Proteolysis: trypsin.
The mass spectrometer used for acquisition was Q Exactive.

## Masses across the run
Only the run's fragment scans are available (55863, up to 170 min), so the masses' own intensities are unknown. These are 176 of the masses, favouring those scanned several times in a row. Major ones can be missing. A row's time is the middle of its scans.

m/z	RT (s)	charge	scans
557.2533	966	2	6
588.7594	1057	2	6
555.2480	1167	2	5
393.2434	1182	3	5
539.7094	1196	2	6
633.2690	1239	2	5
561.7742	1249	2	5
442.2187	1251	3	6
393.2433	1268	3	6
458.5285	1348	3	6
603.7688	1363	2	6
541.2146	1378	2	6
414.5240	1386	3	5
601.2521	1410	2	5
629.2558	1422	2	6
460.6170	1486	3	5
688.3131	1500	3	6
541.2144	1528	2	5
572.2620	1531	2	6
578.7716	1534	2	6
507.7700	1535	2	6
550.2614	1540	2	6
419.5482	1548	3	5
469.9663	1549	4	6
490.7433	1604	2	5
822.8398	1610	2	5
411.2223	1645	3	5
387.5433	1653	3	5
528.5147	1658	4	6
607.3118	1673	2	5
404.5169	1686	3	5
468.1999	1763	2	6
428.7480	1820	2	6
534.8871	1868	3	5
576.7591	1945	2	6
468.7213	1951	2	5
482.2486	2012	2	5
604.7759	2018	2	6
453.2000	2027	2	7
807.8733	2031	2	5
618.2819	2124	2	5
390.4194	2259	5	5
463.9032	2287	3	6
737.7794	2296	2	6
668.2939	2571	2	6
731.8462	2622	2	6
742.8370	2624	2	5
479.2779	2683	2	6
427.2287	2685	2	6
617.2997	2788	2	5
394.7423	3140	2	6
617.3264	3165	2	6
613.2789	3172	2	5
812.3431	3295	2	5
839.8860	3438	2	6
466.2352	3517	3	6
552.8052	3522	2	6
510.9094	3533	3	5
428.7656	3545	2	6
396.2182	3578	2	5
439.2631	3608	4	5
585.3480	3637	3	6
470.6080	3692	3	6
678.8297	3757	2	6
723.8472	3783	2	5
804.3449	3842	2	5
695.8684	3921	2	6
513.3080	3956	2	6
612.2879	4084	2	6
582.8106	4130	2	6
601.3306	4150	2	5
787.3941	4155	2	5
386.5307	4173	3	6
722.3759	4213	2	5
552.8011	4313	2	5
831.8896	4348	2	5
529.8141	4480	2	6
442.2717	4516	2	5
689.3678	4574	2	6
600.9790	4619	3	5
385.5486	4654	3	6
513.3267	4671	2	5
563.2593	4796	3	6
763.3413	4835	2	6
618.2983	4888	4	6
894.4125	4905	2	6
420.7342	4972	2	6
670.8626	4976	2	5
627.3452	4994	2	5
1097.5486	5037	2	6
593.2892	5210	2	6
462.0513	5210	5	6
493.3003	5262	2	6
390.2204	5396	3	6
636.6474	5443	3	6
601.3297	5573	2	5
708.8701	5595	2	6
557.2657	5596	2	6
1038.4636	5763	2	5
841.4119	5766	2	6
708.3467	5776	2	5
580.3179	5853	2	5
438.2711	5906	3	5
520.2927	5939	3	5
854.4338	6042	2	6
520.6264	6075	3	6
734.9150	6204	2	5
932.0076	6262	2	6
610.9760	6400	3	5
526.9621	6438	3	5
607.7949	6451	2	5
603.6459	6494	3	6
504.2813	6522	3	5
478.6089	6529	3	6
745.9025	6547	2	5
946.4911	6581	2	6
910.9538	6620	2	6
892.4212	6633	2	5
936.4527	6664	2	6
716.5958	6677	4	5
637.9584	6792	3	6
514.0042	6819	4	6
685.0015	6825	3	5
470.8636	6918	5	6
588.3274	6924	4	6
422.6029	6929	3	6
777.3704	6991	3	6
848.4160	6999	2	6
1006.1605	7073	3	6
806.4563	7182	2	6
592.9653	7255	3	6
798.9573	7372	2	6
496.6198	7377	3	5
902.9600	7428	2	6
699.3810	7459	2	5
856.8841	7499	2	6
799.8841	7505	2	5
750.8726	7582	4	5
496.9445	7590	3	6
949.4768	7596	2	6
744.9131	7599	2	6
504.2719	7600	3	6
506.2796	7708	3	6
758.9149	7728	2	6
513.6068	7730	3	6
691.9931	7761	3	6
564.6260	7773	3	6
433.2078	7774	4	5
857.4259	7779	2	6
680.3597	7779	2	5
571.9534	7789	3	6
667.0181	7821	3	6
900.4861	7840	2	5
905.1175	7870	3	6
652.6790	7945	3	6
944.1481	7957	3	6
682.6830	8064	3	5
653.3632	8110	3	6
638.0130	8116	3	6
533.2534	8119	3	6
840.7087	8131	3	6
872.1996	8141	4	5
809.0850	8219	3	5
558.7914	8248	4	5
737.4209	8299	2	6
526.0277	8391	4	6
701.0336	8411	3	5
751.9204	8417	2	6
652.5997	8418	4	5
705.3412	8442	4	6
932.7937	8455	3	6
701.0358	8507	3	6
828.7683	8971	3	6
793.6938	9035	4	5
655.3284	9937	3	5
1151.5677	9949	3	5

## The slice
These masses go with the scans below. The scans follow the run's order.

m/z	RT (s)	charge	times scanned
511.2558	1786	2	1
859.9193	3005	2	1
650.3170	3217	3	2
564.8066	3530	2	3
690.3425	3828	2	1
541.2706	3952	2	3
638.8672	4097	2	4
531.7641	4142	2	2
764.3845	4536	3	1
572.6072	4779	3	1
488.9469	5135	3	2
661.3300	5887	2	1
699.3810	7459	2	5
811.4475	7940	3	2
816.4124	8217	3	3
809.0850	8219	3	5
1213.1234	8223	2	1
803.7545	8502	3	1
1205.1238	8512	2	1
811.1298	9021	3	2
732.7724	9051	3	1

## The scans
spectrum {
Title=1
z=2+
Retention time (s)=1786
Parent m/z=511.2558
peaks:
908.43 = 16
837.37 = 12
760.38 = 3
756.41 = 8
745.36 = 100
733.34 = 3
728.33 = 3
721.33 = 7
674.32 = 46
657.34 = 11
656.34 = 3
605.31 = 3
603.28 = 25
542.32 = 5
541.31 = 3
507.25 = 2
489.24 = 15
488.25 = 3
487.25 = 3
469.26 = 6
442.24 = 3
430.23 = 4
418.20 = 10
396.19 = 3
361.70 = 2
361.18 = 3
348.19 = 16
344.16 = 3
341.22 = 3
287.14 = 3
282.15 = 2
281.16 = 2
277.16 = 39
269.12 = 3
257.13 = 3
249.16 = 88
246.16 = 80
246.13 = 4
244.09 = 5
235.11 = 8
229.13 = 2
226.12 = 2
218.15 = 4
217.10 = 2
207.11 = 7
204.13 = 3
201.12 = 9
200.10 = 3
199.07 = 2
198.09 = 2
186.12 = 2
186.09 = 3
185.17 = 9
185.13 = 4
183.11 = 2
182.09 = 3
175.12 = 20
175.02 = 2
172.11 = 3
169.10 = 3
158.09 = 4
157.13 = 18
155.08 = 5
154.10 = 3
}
Peak identities: y1 = 175.12, y2 = 246.16, y3 = 361.18, y4 = 418.20, y5 = 489.24, y6 = 603.28, y7 = 674.32, y8 = 745.36, y9 = 908.43, b2 = 277.16, b3 = 348.19, y1-NH3 = 158.09, y2-NH3 = 229.13, y3-NH3 = 344.16, y8-NH3 = 728.33, a2 = 249.16, internal AN = 186.09, internal YA-CO = 207.11, internal YA = 235.11, internal AGD = 244.09, internal AAN = 257.13
Sequence: LYAANAGDAR
Conf.: secure

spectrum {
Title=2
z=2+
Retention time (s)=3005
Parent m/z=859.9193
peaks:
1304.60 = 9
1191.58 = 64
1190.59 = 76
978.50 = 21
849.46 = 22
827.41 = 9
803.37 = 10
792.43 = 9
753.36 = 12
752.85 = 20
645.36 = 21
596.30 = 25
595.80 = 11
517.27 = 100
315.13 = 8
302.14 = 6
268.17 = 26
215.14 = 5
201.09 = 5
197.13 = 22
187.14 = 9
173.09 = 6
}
Peak identities: y5 = 517.27, y6 = 645.36, y7 = 792.43, y8 = 849.46, y9 = 978.50, y11 = 1190.59, y11^2 = 595.80, y12 = 1304.60, y14^2 = 752.85, y15^2 = 803.37, b2 = 215.14, b2-H2O = 197.13, b3-H2O = 268.17, a2 = 187.14, internal TA = 173.09, internal AE = 201.09, internal AEN = 315.13
Sequence: ITAENPDEGFKPTSGR
Conf.: secure

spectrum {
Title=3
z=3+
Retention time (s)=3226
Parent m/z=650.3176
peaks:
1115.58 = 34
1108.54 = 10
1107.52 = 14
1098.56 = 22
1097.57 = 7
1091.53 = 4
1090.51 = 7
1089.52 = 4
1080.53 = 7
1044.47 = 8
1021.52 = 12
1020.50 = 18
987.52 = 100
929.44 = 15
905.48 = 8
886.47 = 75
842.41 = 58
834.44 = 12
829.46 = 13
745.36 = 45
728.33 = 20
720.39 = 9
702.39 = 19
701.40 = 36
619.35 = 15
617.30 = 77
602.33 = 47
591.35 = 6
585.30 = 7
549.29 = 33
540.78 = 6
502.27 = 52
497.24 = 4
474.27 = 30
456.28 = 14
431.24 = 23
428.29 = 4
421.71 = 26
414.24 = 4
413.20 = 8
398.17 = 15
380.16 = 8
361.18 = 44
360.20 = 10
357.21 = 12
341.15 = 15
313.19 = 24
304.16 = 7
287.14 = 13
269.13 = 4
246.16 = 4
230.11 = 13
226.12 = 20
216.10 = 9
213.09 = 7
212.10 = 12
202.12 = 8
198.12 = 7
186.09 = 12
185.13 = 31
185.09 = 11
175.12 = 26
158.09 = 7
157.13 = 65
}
Peak identities: no ion series assigned
Sequence: not identified

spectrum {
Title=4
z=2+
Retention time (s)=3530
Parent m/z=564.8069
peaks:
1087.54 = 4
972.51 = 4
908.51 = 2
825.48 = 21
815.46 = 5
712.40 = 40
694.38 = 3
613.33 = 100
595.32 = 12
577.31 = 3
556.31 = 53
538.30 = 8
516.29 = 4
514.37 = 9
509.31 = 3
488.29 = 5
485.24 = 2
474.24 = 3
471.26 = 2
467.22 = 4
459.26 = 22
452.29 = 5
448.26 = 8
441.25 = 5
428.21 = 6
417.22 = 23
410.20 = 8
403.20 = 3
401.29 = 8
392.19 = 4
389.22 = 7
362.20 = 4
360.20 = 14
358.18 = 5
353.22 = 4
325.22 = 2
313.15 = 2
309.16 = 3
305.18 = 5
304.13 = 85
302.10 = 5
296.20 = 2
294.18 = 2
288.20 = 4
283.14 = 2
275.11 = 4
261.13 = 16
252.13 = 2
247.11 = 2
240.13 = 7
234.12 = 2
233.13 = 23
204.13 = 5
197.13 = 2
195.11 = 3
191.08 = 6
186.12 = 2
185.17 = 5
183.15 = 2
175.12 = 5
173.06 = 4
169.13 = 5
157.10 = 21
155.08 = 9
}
Peak identities: y2 = 204.13, y3 = 305.18, y4 = 362.20, y5 = 459.26, y6 = 556.31, y7 = 613.33, y8 = 712.40, y9 = 825.48, y10 = 972.51, b2 = 157.10, b3 = 304.13, b4 = 417.22, b5 = 516.29, y2-H2O = 186.12, y5-H2O = 441.25, y6-H2O = 538.30, y7-H2O = 595.32, y8-H2O = 694.38, b3-CH4SO = 240.13, b4-CH4SO = 353.22, b5-CH4SO = 452.29, b6-CH4SO = 509.31, a4 = 389.22, a5 = 488.29, internal GP = 155.08, internal PP = 195.11, internal M(ox)L-CO = 233.13, internal VM(ox) = 247.11, internal GPP = 252.13, internal M(ox)L = 261.13, internal GPPG = 309.16, internal PGTG = 313.15, internal VM(ox)L = 360.20, internal PPGTG = 410.20
Sequence: GVM(ox)LVGPPGTGK
Conf.: secure

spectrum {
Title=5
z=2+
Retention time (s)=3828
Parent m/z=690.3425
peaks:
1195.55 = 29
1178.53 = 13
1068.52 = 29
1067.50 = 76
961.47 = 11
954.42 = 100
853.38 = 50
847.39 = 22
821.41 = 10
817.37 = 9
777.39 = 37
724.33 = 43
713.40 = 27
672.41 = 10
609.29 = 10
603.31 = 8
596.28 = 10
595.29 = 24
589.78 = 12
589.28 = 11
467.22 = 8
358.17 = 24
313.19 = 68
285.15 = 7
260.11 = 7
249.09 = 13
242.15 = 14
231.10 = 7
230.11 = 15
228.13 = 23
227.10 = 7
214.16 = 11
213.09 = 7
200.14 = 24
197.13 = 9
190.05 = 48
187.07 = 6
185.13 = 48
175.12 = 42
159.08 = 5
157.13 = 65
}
Peak identities: y1 = 175.12, y3 = 467.22, y4 = 595.29, y5 = 724.33, y6 = 853.38, y7 = 954.42, y8 = 1067.50, y9 = 1195.55, b2 = 185.13, b3 = 313.19, y9-NH3 = 1178.53, y9-H2O^2 = 589.28, y9-NH3^2 = 589.78, a2 = 157.13, internal TE-H2O = 213.09, internal IQ-CO = 214.16, internal TE = 231.10, internal IQ = 242.15
Sequence: AIQLTEEQYER
Conf.: secure

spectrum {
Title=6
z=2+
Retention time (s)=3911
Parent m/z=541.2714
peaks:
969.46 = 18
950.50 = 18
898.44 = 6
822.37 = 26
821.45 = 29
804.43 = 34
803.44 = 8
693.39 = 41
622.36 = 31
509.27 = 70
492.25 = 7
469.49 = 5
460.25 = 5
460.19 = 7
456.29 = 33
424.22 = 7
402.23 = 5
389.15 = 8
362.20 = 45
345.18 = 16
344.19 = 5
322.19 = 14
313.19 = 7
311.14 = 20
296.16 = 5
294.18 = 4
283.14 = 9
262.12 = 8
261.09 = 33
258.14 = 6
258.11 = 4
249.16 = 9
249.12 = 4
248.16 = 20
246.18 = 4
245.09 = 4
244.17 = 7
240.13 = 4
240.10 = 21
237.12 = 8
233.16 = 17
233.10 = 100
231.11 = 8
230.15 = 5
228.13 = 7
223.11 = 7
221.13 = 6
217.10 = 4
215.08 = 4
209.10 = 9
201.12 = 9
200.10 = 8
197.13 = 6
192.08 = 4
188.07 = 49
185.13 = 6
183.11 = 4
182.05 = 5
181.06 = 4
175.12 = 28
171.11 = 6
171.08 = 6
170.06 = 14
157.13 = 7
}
Peak identities: no ion series assigned
Sequence: no reliable match

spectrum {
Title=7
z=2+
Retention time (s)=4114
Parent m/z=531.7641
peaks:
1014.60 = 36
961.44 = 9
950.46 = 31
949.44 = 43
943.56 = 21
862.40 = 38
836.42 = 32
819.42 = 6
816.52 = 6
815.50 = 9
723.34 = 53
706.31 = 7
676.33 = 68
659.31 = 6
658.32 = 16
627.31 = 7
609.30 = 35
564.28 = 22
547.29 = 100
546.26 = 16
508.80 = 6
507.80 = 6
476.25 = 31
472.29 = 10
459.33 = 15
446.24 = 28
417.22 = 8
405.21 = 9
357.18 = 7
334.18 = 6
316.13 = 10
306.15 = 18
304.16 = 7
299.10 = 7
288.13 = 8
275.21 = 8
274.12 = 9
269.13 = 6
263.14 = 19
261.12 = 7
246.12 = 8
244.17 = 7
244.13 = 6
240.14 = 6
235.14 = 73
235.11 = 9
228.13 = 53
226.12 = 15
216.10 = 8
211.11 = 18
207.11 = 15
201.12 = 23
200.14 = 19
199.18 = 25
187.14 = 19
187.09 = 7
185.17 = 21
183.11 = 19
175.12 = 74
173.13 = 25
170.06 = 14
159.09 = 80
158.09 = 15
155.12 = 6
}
Peak identities: y1 = 175.12, y2 = 304.16, y3 = 405.21, y4 = 476.25, y5 = 547.29, y6 = 676.33, y7 = 862.40, y8 = 949.44, b2 = 201.12, b6 = 658.32, y1-NH3 = 158.09, b2-H2O = 183.11, a2 = 173.13, internal AAT-H2O = 226.12, internal AAT = 244.13, internal SW-CO = 246.12, internal SW = 274.12, internal WE-CO = 288.13, internal WE = 316.13, imm. W = 159.09
Sequence: LSWEAATER
Conf.: secure

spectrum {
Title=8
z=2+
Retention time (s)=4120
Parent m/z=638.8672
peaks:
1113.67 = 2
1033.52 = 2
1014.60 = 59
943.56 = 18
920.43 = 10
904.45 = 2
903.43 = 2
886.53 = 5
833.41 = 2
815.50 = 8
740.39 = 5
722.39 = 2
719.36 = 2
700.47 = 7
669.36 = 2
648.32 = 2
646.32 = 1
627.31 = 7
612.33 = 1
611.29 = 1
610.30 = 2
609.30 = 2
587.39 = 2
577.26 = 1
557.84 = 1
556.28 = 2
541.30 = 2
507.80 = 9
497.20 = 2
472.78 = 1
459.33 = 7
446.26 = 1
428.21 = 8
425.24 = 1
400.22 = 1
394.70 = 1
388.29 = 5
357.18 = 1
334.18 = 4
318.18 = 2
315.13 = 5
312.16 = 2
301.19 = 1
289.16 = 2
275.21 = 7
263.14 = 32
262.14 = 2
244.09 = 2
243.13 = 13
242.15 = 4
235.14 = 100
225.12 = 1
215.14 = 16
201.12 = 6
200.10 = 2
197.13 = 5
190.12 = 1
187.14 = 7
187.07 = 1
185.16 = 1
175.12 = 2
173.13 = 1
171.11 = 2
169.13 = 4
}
Peak identities: y2 = 275.21, y3 = 388.29, y4 = 459.33, y5 = 587.39, y6 = 700.47, y7 = 815.50, y8 = 886.53, y9 = 943.56, y10 = 1014.60, y10^2 = 507.80, y11 = 1113.67, b2 = 263.14, b3 = 334.18, b6 = 577.26, a2 = 235.14, internal VA = 171.11, internal AD = 187.07, internal QA = 200.10, internal LQ = 242.15, internal GAD = 244.09, internal AGAD = 315.13, internal DLQ = 357.18, internal ADLQ = 428.21
Sequence: YVAGADLQALKK
Conf.: secure

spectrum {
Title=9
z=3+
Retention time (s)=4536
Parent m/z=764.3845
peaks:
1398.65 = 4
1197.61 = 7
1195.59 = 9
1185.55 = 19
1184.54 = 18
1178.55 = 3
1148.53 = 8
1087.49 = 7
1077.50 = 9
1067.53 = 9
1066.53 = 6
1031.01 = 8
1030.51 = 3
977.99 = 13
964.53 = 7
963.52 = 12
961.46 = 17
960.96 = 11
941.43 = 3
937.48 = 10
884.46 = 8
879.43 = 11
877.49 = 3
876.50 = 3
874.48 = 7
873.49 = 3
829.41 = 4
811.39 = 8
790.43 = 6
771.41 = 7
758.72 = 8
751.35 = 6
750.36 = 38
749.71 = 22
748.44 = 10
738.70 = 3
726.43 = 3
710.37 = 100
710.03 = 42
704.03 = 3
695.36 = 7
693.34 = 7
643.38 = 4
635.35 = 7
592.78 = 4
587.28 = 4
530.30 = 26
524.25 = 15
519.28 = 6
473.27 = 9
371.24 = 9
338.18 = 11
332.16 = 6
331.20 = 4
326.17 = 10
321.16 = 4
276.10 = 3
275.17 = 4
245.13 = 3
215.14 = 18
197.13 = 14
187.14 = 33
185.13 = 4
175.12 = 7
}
Peak identities: y2 = 338.18, y4 = 524.25, y15^2 = 879.43, y16^2 = 960.96, b2 = 215.14, b3 = 371.24, b5 = 635.35, b6 = 748.44, b7 = 876.50, b8 = 963.52, b13^2 = 771.41, b15^2 = 884.46, y2-NH3 = 321.16, y9-NH3 = 1077.50, y10-NH3 = 1148.53, y12-NH3 = 1398.65, y17-NH3^2 = 1030.51, b2-H2O = 197.13, a2 = 187.14, parent-NH3^3 = 758.72, y16^2 isotope = 961.46, y17-NH3^2 isotope = 1031.01
Sequence: TIRYTIQSYASTRPEGERY
Conf.: secure

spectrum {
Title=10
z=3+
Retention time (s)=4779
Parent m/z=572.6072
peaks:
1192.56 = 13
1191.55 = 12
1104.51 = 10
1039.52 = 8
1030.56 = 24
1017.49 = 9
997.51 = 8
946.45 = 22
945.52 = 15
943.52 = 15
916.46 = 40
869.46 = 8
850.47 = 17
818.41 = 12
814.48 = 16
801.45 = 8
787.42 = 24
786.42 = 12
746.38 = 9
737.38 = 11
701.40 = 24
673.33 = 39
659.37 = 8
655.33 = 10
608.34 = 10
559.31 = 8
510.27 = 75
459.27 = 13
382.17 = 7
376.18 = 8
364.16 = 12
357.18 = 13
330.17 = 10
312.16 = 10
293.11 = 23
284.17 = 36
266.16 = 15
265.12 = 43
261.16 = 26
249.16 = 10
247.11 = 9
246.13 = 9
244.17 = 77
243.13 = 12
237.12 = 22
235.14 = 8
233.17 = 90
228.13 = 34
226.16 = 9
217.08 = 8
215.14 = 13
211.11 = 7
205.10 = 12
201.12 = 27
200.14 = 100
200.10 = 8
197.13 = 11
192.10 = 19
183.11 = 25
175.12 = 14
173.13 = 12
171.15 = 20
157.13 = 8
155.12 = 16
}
Peak identities: y2 = 284.17, y4 = 510.27, y5 = 673.33, y6 = 786.42, y7 = 946.45, y8 = 1017.49, y9 = 1104.51, y10 = 1191.55, b2 = 261.16, y2-H2O = 266.16, y5-H2O = 655.33, a2 = 233.17, internal PEH = 364.16, y10 isotope = 1192.56
Sequence: FLYTSSAC(cam)IYPEHK
Conf.: secure

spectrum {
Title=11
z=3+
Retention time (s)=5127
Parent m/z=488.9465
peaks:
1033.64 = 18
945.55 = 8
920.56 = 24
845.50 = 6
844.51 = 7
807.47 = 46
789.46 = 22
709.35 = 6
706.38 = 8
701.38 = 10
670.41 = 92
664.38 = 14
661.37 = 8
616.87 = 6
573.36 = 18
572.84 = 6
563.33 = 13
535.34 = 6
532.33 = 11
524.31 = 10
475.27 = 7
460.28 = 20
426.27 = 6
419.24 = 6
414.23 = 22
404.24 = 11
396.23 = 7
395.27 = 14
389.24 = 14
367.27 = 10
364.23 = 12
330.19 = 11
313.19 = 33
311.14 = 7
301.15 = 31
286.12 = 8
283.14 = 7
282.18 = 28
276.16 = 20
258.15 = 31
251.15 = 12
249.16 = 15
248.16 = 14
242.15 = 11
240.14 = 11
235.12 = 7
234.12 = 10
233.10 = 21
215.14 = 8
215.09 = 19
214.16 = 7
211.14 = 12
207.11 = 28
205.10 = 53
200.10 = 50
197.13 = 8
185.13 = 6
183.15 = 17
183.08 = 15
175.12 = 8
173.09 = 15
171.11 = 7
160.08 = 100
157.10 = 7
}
Peak identities: y2 = 276.16, y3 = 389.24, y4 = 460.28, y5 = 573.36, y6 = 670.41, y7 = 807.47, y7^2 = 404.24, y8 = 920.56, y9 = 1033.64, y11^2 = 616.87, b2 = 233.10, y2-H2O = 258.15, y7-H2O = 789.46, y10-NH3^2 = 572.84, b2-H2O = 215.09, b3-H2O = 286.12, a2 = 205.10, internal PIA = 282.18, internal TAQ-H2O = 283.14, internal TAQ = 301.15, internal AQL = 313.19, internal LIH = 364.23, internal PIAI = 395.27, internal TAQL = 414.23, internal HPIA = 419.24, internal AQLI = 426.27, internal PIAIE = 524.31
Sequence: MTAQLIHPIAIEK
Conf.: secure

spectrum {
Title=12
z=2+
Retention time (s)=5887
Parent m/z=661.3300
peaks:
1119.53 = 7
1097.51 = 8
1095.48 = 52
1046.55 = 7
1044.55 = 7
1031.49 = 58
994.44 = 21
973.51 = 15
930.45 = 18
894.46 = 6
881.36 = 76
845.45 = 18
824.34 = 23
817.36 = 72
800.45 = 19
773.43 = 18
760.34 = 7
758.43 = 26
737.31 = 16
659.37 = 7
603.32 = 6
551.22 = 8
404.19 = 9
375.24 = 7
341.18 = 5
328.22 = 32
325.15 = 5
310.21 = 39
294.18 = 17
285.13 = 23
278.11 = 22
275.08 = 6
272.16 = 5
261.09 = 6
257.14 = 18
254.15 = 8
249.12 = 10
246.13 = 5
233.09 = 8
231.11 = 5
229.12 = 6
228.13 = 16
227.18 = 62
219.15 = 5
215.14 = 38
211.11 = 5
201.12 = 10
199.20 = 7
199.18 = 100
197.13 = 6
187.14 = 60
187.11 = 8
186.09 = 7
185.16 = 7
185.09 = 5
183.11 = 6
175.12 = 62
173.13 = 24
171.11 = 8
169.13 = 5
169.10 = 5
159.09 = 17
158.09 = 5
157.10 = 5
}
Peak identities: y1 = 175.12, y4 = 404.19, y5 = 551.22, y6 = 737.31, y7 = 824.34, y8 = 881.36, y9 = 994.44, y10 = 1095.48, b2 = 227.18, b3 = 328.22, y1-NH3 = 158.09, y7-CH4SO = 760.34, y8-CH4SO = 817.36, y10-CH4SO = 1031.49, b3-H2O = 310.21, a2 = 199.18, internal LG = 171.11, internal LT-CO = 187.14, internal LT-H2O = 197.13, internal LT = 215.14, internal TLG-H2O = 254.15, internal TLG = 272.16, imm. W = 159.09
Sequence: LLTLGSWM(ox)GGDR
Conf.: uncertain
Runners-up: LITLGSWM(ox)GGDR - uncertain
The I/L forms fit the peaks equally well.

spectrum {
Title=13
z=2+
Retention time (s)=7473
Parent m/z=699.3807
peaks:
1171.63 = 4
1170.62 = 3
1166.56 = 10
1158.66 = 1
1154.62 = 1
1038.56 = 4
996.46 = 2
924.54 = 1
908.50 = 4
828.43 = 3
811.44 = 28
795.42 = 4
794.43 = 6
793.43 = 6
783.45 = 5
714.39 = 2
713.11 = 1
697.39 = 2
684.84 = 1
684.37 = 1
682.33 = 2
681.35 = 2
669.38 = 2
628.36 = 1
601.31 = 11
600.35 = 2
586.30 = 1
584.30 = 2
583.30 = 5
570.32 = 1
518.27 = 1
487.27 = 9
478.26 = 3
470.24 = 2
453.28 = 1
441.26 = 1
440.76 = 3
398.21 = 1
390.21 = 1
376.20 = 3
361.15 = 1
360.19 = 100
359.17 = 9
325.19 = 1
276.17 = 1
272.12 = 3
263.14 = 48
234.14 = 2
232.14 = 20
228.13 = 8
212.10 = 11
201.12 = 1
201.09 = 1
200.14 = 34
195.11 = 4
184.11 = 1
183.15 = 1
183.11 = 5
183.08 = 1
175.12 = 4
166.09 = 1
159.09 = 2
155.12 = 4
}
Peak identities: y1 = 166.09, y2 = 263.14, y3 = 360.19, y5 = 570.32, y6 = 684.37, y10 = 1170.62, b2 = 228.13, b3 = 325.19, b5 = 586.30, b6 = 714.39, b7 = 828.43, b9 = 1038.56, a2 = 200.14, internal PN-CO = 184.11, internal PP = 195.11, internal PN = 212.10, internal FK = 276.17, internal PNF = 359.17, internal NFK = 390.21, internal KNPL = 453.28, internal PNFK = 487.27, internal PNFKN = 601.31, y10 isotope = 1171.63
Sequence: NIPNFKNPLPPF
Conf.: secure

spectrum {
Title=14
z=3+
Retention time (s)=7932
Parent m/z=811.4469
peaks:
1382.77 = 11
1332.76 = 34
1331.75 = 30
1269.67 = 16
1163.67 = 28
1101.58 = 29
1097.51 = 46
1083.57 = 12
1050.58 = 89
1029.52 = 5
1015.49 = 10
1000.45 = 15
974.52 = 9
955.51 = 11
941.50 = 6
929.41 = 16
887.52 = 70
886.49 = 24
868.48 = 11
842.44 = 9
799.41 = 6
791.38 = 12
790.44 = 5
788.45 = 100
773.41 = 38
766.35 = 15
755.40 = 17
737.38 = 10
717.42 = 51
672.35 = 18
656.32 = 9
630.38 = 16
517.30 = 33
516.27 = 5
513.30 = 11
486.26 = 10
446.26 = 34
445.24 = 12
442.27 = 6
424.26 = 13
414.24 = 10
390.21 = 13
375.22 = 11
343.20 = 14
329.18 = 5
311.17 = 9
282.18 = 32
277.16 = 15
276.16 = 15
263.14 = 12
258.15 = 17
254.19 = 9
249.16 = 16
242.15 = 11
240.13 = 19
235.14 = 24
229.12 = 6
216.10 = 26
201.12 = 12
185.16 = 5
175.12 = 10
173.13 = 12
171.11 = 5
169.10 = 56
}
Peak identities: y2 = 276.16, y3 = 375.22, y4 = 446.26, y5 = 517.30, y6 = 630.38, y7 = 717.42, y8 = 788.45, y9 = 887.52, y10 = 1050.58, y11 = 1163.67, y13 = 1331.75, b2 = 258.15, b4 = 486.26, b7 = 773.41, b8 = 886.49, b10 = 1101.58, b12 = 1269.67, b2-H2O = 240.13, b6-H2O = 656.32, b7-H2O = 755.40, b8-H2O = 868.48, b9-H2O = 955.51, b10-H2O = 1083.57, internal PA = 169.10, internal VA = 171.11, internal TV-CO = 173.13, internal TV = 201.12, internal SQ = 216.10, internal LD = 229.12, internal YV-CO = 235.14, internal AAV = 242.15, internal IY-CO = 249.16, internal YV = 263.14, internal IY = 277.16, internal PAI = 282.18, internal ISQ-H2O = 311.17, internal ISQ = 329.18, internal ASLA = 343.20, internal PAIY = 445.24, y13 isotope = 1332.76
Sequence: EKLDSTVISQPAIYVASLAAVEK
Conf.: secure

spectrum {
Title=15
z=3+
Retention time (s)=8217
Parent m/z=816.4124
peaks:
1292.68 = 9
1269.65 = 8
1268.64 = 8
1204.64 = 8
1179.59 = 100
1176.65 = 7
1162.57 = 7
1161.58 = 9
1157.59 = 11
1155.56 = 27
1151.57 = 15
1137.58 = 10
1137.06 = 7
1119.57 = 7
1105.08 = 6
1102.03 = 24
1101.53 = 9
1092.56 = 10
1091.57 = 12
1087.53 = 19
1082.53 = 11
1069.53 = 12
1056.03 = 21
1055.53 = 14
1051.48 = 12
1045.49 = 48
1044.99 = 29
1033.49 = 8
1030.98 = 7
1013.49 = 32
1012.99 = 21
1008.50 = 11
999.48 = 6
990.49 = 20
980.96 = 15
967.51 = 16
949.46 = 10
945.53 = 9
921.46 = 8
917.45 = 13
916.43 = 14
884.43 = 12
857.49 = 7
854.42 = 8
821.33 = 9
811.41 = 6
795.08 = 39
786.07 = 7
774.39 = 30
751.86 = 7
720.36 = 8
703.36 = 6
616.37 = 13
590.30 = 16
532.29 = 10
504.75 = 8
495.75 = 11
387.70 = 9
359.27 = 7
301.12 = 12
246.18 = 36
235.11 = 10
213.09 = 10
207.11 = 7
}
Peak identities: y2 = 246.18, y3 = 359.27, y5 = 616.37, y8 = 945.53, y9 = 1082.53, y10 = 1179.59, y10^2 = 590.30, y11 = 1292.68, b6 = 703.36, b7 = 774.39, b7^2 = 387.70, b8 = 921.46, b9 = 1008.50, b9^2 = 504.75, b10 = 1155.56, b11 = 1268.64, b13^2 = 751.86, b16^2 = 916.43, b17^2 = 980.96, b18^2 = 1044.99, b19^2 = 1101.53, y10-H2O = 1161.58, y10-NH3 = 1162.57, b9-H2O = 990.49, b9-H2O^2 = 495.75, b11-CH4SO = 1204.64, parent-CH4SO^3 = 795.08, internal FS-CO = 207.11, internal FS = 235.11, b18^2 isotope = 1045.49, b11 isotope = 1269.65
Sequence: M(ox)RLTQGAFSFLPDLTDEQIVK plus a sodium ion in place of a proton (+21.982 Da), site not determined
Conf.: probable

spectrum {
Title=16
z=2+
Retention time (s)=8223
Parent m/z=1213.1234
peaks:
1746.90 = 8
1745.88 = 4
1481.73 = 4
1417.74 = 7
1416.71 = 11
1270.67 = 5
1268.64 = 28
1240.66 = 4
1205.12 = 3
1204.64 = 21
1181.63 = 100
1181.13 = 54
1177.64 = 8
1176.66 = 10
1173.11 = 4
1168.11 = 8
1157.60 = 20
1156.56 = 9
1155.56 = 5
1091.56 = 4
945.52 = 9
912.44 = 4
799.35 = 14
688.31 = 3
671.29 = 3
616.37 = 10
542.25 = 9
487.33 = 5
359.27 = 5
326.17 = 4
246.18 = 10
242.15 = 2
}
Relative to scan 15, this peptide measures about 21.98 Da lighter. The peaks in common include that scan's b10, b11, y2, y3, y5 and y8. Moved by the same mass: that scan's y10 to 1157.60, y11 to 1270.67.
Peak identities: y2 = 246.18, y3 = 359.27, y4 = 487.33, y5 = 616.37, y8 = 945.52, y10 = 1157.60, y11 = 1270.67, y12 = 1417.74, b10 = 1155.56, b11 = 1268.64, b10-CH4SO = 1091.56, b11-CH4SO = 1204.64, b16-CH4SO = 1745.88, parent-CH4SO^2 = 1181.13, internal LPD = 326.17, internal PDLTD = 542.25, internal PDLTDE = 671.29, parent-CH4SO^2 isotope = 1181.63, b16-CH4SO isotope = 1746.90
Sequence: M(ox)RLTQGAFSFLPDLTDEQIVK
Conf.: probable

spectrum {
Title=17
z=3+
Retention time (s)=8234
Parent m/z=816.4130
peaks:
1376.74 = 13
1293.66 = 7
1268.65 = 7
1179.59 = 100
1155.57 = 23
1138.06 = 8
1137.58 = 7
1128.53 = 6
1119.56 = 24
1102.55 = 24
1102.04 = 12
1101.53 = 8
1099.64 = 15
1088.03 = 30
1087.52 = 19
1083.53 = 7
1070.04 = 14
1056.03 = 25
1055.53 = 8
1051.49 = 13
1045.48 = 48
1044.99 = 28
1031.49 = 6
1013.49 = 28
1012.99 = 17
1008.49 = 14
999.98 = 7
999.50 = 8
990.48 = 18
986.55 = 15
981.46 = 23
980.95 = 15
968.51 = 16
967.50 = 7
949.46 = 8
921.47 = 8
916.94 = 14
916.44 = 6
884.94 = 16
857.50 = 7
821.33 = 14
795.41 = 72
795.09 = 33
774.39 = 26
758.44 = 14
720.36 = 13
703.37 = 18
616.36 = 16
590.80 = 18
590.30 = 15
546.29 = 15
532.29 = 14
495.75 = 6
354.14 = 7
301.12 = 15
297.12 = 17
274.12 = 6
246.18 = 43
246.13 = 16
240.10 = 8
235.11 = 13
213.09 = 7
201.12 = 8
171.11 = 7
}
Same precursor as scan 15 and at about the same time. A modification may sit on another residue here, which would move the fragments between the two sites. Recurring here: that scan's b16^2, b17^2, b18^2, b19^2, y2, y5, y10 and y10^2.
Peak identities: y2 = 246.18, y5 = 616.36, y8 = 967.50, y10 = 1179.59, y10^2 = 590.30, y12^2 = 720.36, b6 = 703.37, b7 = 774.39, b8 = 921.47, b9 = 1008.49, b10 = 1155.57, b11 = 1268.65, b16^2 = 916.44, b17^2 = 980.95, b18^2 = 1044.99, b19^2 = 1101.53, b9-H2O = 990.48, b9-H2O^2 = 495.75, parent-CH4SO^3 = 795.09, parent-CH4SO^3 isotope = 795.41, b16^2 isotope = 916.94, b17^2 isotope = 981.46, b19^2 isotope = 1102.04
Sequence: M(ox)RLTQGAFSFLPDLTDEQIVK with a sodium ion in place of a proton (+21.982 Da); the site is not settled
Conf.: probable

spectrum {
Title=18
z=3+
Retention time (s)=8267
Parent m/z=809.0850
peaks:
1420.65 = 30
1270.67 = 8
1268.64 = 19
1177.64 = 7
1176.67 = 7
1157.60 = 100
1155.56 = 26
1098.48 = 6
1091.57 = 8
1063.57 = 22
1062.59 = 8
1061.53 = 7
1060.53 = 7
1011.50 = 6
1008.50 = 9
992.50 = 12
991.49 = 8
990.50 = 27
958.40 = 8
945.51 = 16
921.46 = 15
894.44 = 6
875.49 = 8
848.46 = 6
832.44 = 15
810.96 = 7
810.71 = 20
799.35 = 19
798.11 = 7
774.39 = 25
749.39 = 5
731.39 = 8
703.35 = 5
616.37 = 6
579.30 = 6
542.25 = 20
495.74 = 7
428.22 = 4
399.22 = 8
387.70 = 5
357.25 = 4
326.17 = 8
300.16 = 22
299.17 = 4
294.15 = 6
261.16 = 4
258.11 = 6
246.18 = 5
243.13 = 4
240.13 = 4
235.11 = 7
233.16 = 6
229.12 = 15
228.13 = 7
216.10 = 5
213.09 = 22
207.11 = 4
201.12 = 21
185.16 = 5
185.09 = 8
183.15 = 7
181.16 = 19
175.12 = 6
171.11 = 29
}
Same neutral mass as scan 16, in a different charge state. Shared peaks include that scan's b10, b11, y2, y5, y8, y10 and y11.
Peak identities: y2 = 246.18, y5 = 616.37, y6 = 731.39, y7 = 832.44, y8 = 945.51, y9 = 1060.53, y10 = 1157.60, y10^2 = 579.30, y11 = 1270.67, y19^2 = 1061.53, b6 = 703.35, b7 = 774.39, b7^2 = 387.70, b8 = 921.46, b9 = 1008.50, b10 = 1155.56, b11 = 1268.64, b3-H2O = 399.22, b9-H2O = 990.50, b9-NH3 = 991.49, b9-H2O^2 = 495.74, internal PD-CO = 185.09, internal DL-CO = 201.12, internal FS-CO = 207.11, internal PD = 213.09, internal DL = 229.12, internal FL-CO = 233.16, internal FS = 235.11, internal EQ = 258.11, internal FL = 261.16, internal LPD = 326.17, internal PDLTD = 542.25
Sequence: M(ox)RLTQGAFSFLPDLTDEQIVK
Conf.: secure

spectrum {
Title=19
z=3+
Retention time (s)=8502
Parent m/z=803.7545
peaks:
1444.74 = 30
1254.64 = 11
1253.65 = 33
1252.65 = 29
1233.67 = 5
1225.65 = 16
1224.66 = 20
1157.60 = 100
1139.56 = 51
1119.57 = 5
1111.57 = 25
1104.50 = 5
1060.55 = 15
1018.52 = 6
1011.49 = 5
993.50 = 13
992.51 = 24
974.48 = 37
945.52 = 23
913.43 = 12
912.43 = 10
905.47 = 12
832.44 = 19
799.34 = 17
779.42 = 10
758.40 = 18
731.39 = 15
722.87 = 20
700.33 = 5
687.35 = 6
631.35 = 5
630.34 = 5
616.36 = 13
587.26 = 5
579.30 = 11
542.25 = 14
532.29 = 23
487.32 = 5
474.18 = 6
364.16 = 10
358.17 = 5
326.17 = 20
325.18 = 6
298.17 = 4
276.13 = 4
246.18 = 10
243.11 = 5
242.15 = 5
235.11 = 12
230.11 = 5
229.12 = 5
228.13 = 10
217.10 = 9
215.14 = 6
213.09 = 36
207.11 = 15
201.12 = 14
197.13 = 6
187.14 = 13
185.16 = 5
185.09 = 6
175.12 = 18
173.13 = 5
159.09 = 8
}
Relative to scan 16, this peptide measures about 15.99 Da lighter. The peaks in common include scan 16's y2, y4, y5, y8 and y10. Moved by the same mass: that scan's b10 to 1139.56, b11 to 1252.65.
Peak identities: y2 = 246.18, y4 = 487.32, y5 = 616.36, y6 = 731.39, y7 = 832.44, y8 = 945.52, y9 = 1060.55, y10 = 1157.60, y10^2 = 579.30, b3^2 = 201.12, b5 = 630.34, b6 = 687.35, b7 = 758.40, b8 = 905.47, b9 = 992.51, b10 = 1139.56, b11 = 1252.65, y11-NH3 = 1253.65, b9-H2O = 974.48, a10 = 1111.57, internal PD-CO = 185.09, internal LT-CO = 187.14, internal LT-H2O = 197.13, internal FS-CO = 207.11, internal PD = 213.09, internal LT = 215.14, internal FS-H2O = 217.10, internal DL = 229.12, internal TQ = 230.11, internal FS = 235.11, internal QI = 242.15, internal GAF = 276.13, internal LPD = 326.17, internal TDEQ = 474.18, internal PDLTD = 542.25
Sequence: MRLTQGAFSFLPDLTDEQIVK
Conf.: secure

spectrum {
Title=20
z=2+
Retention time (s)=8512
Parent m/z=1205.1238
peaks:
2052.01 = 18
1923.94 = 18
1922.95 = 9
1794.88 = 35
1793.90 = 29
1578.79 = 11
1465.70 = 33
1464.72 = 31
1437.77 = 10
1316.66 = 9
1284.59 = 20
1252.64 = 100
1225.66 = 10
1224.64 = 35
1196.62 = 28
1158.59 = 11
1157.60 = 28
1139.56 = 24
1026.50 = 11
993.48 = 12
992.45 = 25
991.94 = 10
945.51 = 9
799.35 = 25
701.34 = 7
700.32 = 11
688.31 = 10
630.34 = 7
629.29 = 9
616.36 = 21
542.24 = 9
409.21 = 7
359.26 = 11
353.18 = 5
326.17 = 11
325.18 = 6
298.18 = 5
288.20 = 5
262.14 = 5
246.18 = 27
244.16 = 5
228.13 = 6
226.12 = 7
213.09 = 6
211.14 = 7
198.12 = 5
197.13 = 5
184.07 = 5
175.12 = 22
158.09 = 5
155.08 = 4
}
The same neutral mass as scan 19, at another charge and at about the same time. Recurring here: that scan's b5, b10, b11, y2, y5, y8 and y10.
Peak identities: y2 = 246.18, y3 = 359.26, y5 = 616.36, y8 = 945.51, y10 = 1157.60, b5 = 630.34, b10 = 1139.56, b11 = 1252.64, b13 = 1464.72, b16 = 1793.90, b17 = 1922.95, parent-NH3^2 = 1196.62, internal LP = 211.14, internal PD = 213.09, internal LPD = 326.17, b17 isotope = 1923.94
Sequence: MRLTQGAFSFLPDLTDEQIVK
Conf.: probable

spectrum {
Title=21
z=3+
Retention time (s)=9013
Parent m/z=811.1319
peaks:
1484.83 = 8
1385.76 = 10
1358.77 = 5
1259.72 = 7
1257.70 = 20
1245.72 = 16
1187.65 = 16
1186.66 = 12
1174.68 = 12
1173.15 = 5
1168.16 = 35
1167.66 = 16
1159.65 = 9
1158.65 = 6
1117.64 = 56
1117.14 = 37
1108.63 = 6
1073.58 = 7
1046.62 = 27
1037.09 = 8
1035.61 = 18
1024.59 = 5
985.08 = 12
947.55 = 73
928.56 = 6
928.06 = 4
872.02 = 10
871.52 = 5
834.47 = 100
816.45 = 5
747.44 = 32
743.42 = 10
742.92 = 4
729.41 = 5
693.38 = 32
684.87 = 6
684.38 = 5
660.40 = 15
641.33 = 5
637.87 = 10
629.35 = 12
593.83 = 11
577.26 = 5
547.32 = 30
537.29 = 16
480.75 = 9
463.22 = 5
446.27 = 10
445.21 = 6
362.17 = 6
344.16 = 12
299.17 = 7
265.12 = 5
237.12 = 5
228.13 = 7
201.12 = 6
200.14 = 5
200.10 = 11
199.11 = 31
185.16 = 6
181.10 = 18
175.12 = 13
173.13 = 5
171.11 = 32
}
Peak identities: y1 = 175.12, y4 = 446.27, y5 = 547.32, y6 = 660.40, y7 = 747.44, y8 = 834.47, y9 = 947.55, y10 = 1046.62, y11 = 1174.68, y12 = 1245.72, y16^2 = 871.52, y17^2 = 928.06, y18^2 = 985.08, y19^2 = 1035.61, y20^2 = 1117.14, y21^2 = 1167.66, b2 = 199.11, b3 = 362.17, b4 = 463.22, b5 = 577.26, b8^2 = 480.75, b9 = 1073.58, b9^2 = 537.29, b10 = 1186.66, b10^2 = 593.83, b11 = 1257.70, b11^2 = 629.35, b12 = 1385.76, b12^2 = 693.38, b13 = 1484.83, b13^2 = 742.92, y8-H2O = 816.45, y20-NH3^2 = 1108.63, y21-H2O^2 = 1158.65, b2-H2O = 181.10, b3-H2O = 344.16, b4-H2O = 445.21, b12-H2O^2 = 684.38, b12-NH3^2 = 684.87, a2 = 171.11, internal IS-CO = 173.13, internal AQ = 200.10, internal NL-CO = 200.14, internal IS = 201.12, internal NL = 228.13, internal TY-CO = 237.12, internal TY = 265.12, internal AQV = 299.17, y16^2 isotope = 872.02, y17^2 isotope = 928.56, y20^2 isotope = 1117.64, y21^2 isotope = 1168.16
Sequence: PTYTNLNRLIAQVISSLTASLR
Conf.: secure

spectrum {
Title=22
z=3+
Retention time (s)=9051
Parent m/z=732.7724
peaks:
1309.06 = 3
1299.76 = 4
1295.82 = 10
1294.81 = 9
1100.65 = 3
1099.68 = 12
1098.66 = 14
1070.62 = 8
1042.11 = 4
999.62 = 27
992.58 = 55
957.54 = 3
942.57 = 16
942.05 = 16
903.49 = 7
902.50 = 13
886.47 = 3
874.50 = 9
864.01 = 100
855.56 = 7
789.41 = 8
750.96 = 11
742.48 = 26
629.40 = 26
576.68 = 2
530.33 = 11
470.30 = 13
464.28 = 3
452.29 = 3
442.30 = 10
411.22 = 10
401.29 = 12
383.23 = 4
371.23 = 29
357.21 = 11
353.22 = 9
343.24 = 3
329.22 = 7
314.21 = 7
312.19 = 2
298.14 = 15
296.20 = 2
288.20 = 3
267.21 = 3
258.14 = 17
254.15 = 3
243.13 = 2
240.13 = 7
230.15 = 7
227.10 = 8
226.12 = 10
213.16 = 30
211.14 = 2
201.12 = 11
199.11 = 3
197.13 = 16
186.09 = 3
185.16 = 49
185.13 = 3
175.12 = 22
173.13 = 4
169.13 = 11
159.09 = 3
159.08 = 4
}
Peak identities: y1 = 175.12, y2 = 288.20, y3 = 401.29, y4 = 530.33, y5 = 629.40, y6 = 742.48, y7 = 855.56, y9 = 999.62, y12 = 1294.81, y16^2 = 864.01, y18^2 = 942.05, y19^2 = 992.58, y20^2 = 1042.11, b2 = 213.16, b3 = 314.21, b4 = 371.23, b5 = 470.30, b8 = 789.41, b9 = 902.50, b3-H2O = 296.20, b4-H2O = 353.22, b5-H2O = 452.29, a2 = 185.16, a4 = 343.24, a5 = 442.30, a9 = 874.50, parent^2 = 1098.66, internal TG = 159.08, internal VP-CO = 169.13, internal VT-CO = 173.13, internal AI = 185.13, internal VP = 197.13, internal VT = 201.12, internal IP = 211.14, internal VTG-H2O = 240.13, internal EL = 243.13, internal GVP = 254.15, internal VTG = 258.14, internal VTGV = 357.21, y12 isotope = 1295.82
Sequence: IVTGVPEAIPVVGSLLVELLR with a sodium ion in place of a proton (+21.982 Da) (unlocalised)
Conf.: probable

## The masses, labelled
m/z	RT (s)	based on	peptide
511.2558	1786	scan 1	LYAANAGDAR
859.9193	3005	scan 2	ITAENPDEGFKPTSGR
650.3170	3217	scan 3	unknown
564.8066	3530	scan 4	GVM(ox)LVGPPGTGK
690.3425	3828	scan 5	AIQLTEEQYER
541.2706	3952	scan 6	unknown
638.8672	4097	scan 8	YVAGADLQALKK
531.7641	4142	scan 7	LSWEAATER
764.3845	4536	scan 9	TIRYTIQSYASTRPEGERY
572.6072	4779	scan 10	FLYTSSAC(cam)IYPEHK
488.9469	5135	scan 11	MTAQLIHPIAIEK
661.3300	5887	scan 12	LLTLGSWM(ox)GGDR (I or L uncertain)
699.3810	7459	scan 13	NIPNFKNPLPPF
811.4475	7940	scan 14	EKLDSTVISQPAIYVASLAAVEK
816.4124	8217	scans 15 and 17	M(ox)RLTQGAFSFLPDLTDEQIVK with a sodium ion in place of a proton (+21.982 Da); the site is not settled
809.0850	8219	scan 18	M(ox)RLTQGAFSFLPDLTDEQIVK
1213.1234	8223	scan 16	M(ox)RLTQGAFSFLPDLTDEQIVK
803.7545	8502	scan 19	MRLTQGAFSFLPDLTDEQIVK
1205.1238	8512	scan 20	MRLTQGAFSFLPDLTDEQIVK
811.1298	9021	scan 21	PTYTNLNRLIAQVISSLTASLR
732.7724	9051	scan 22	IVTGVPEAIPVVGSLLVELLR and a sodium ion in place of a proton (+21.982 Da), position not fixed by the fragments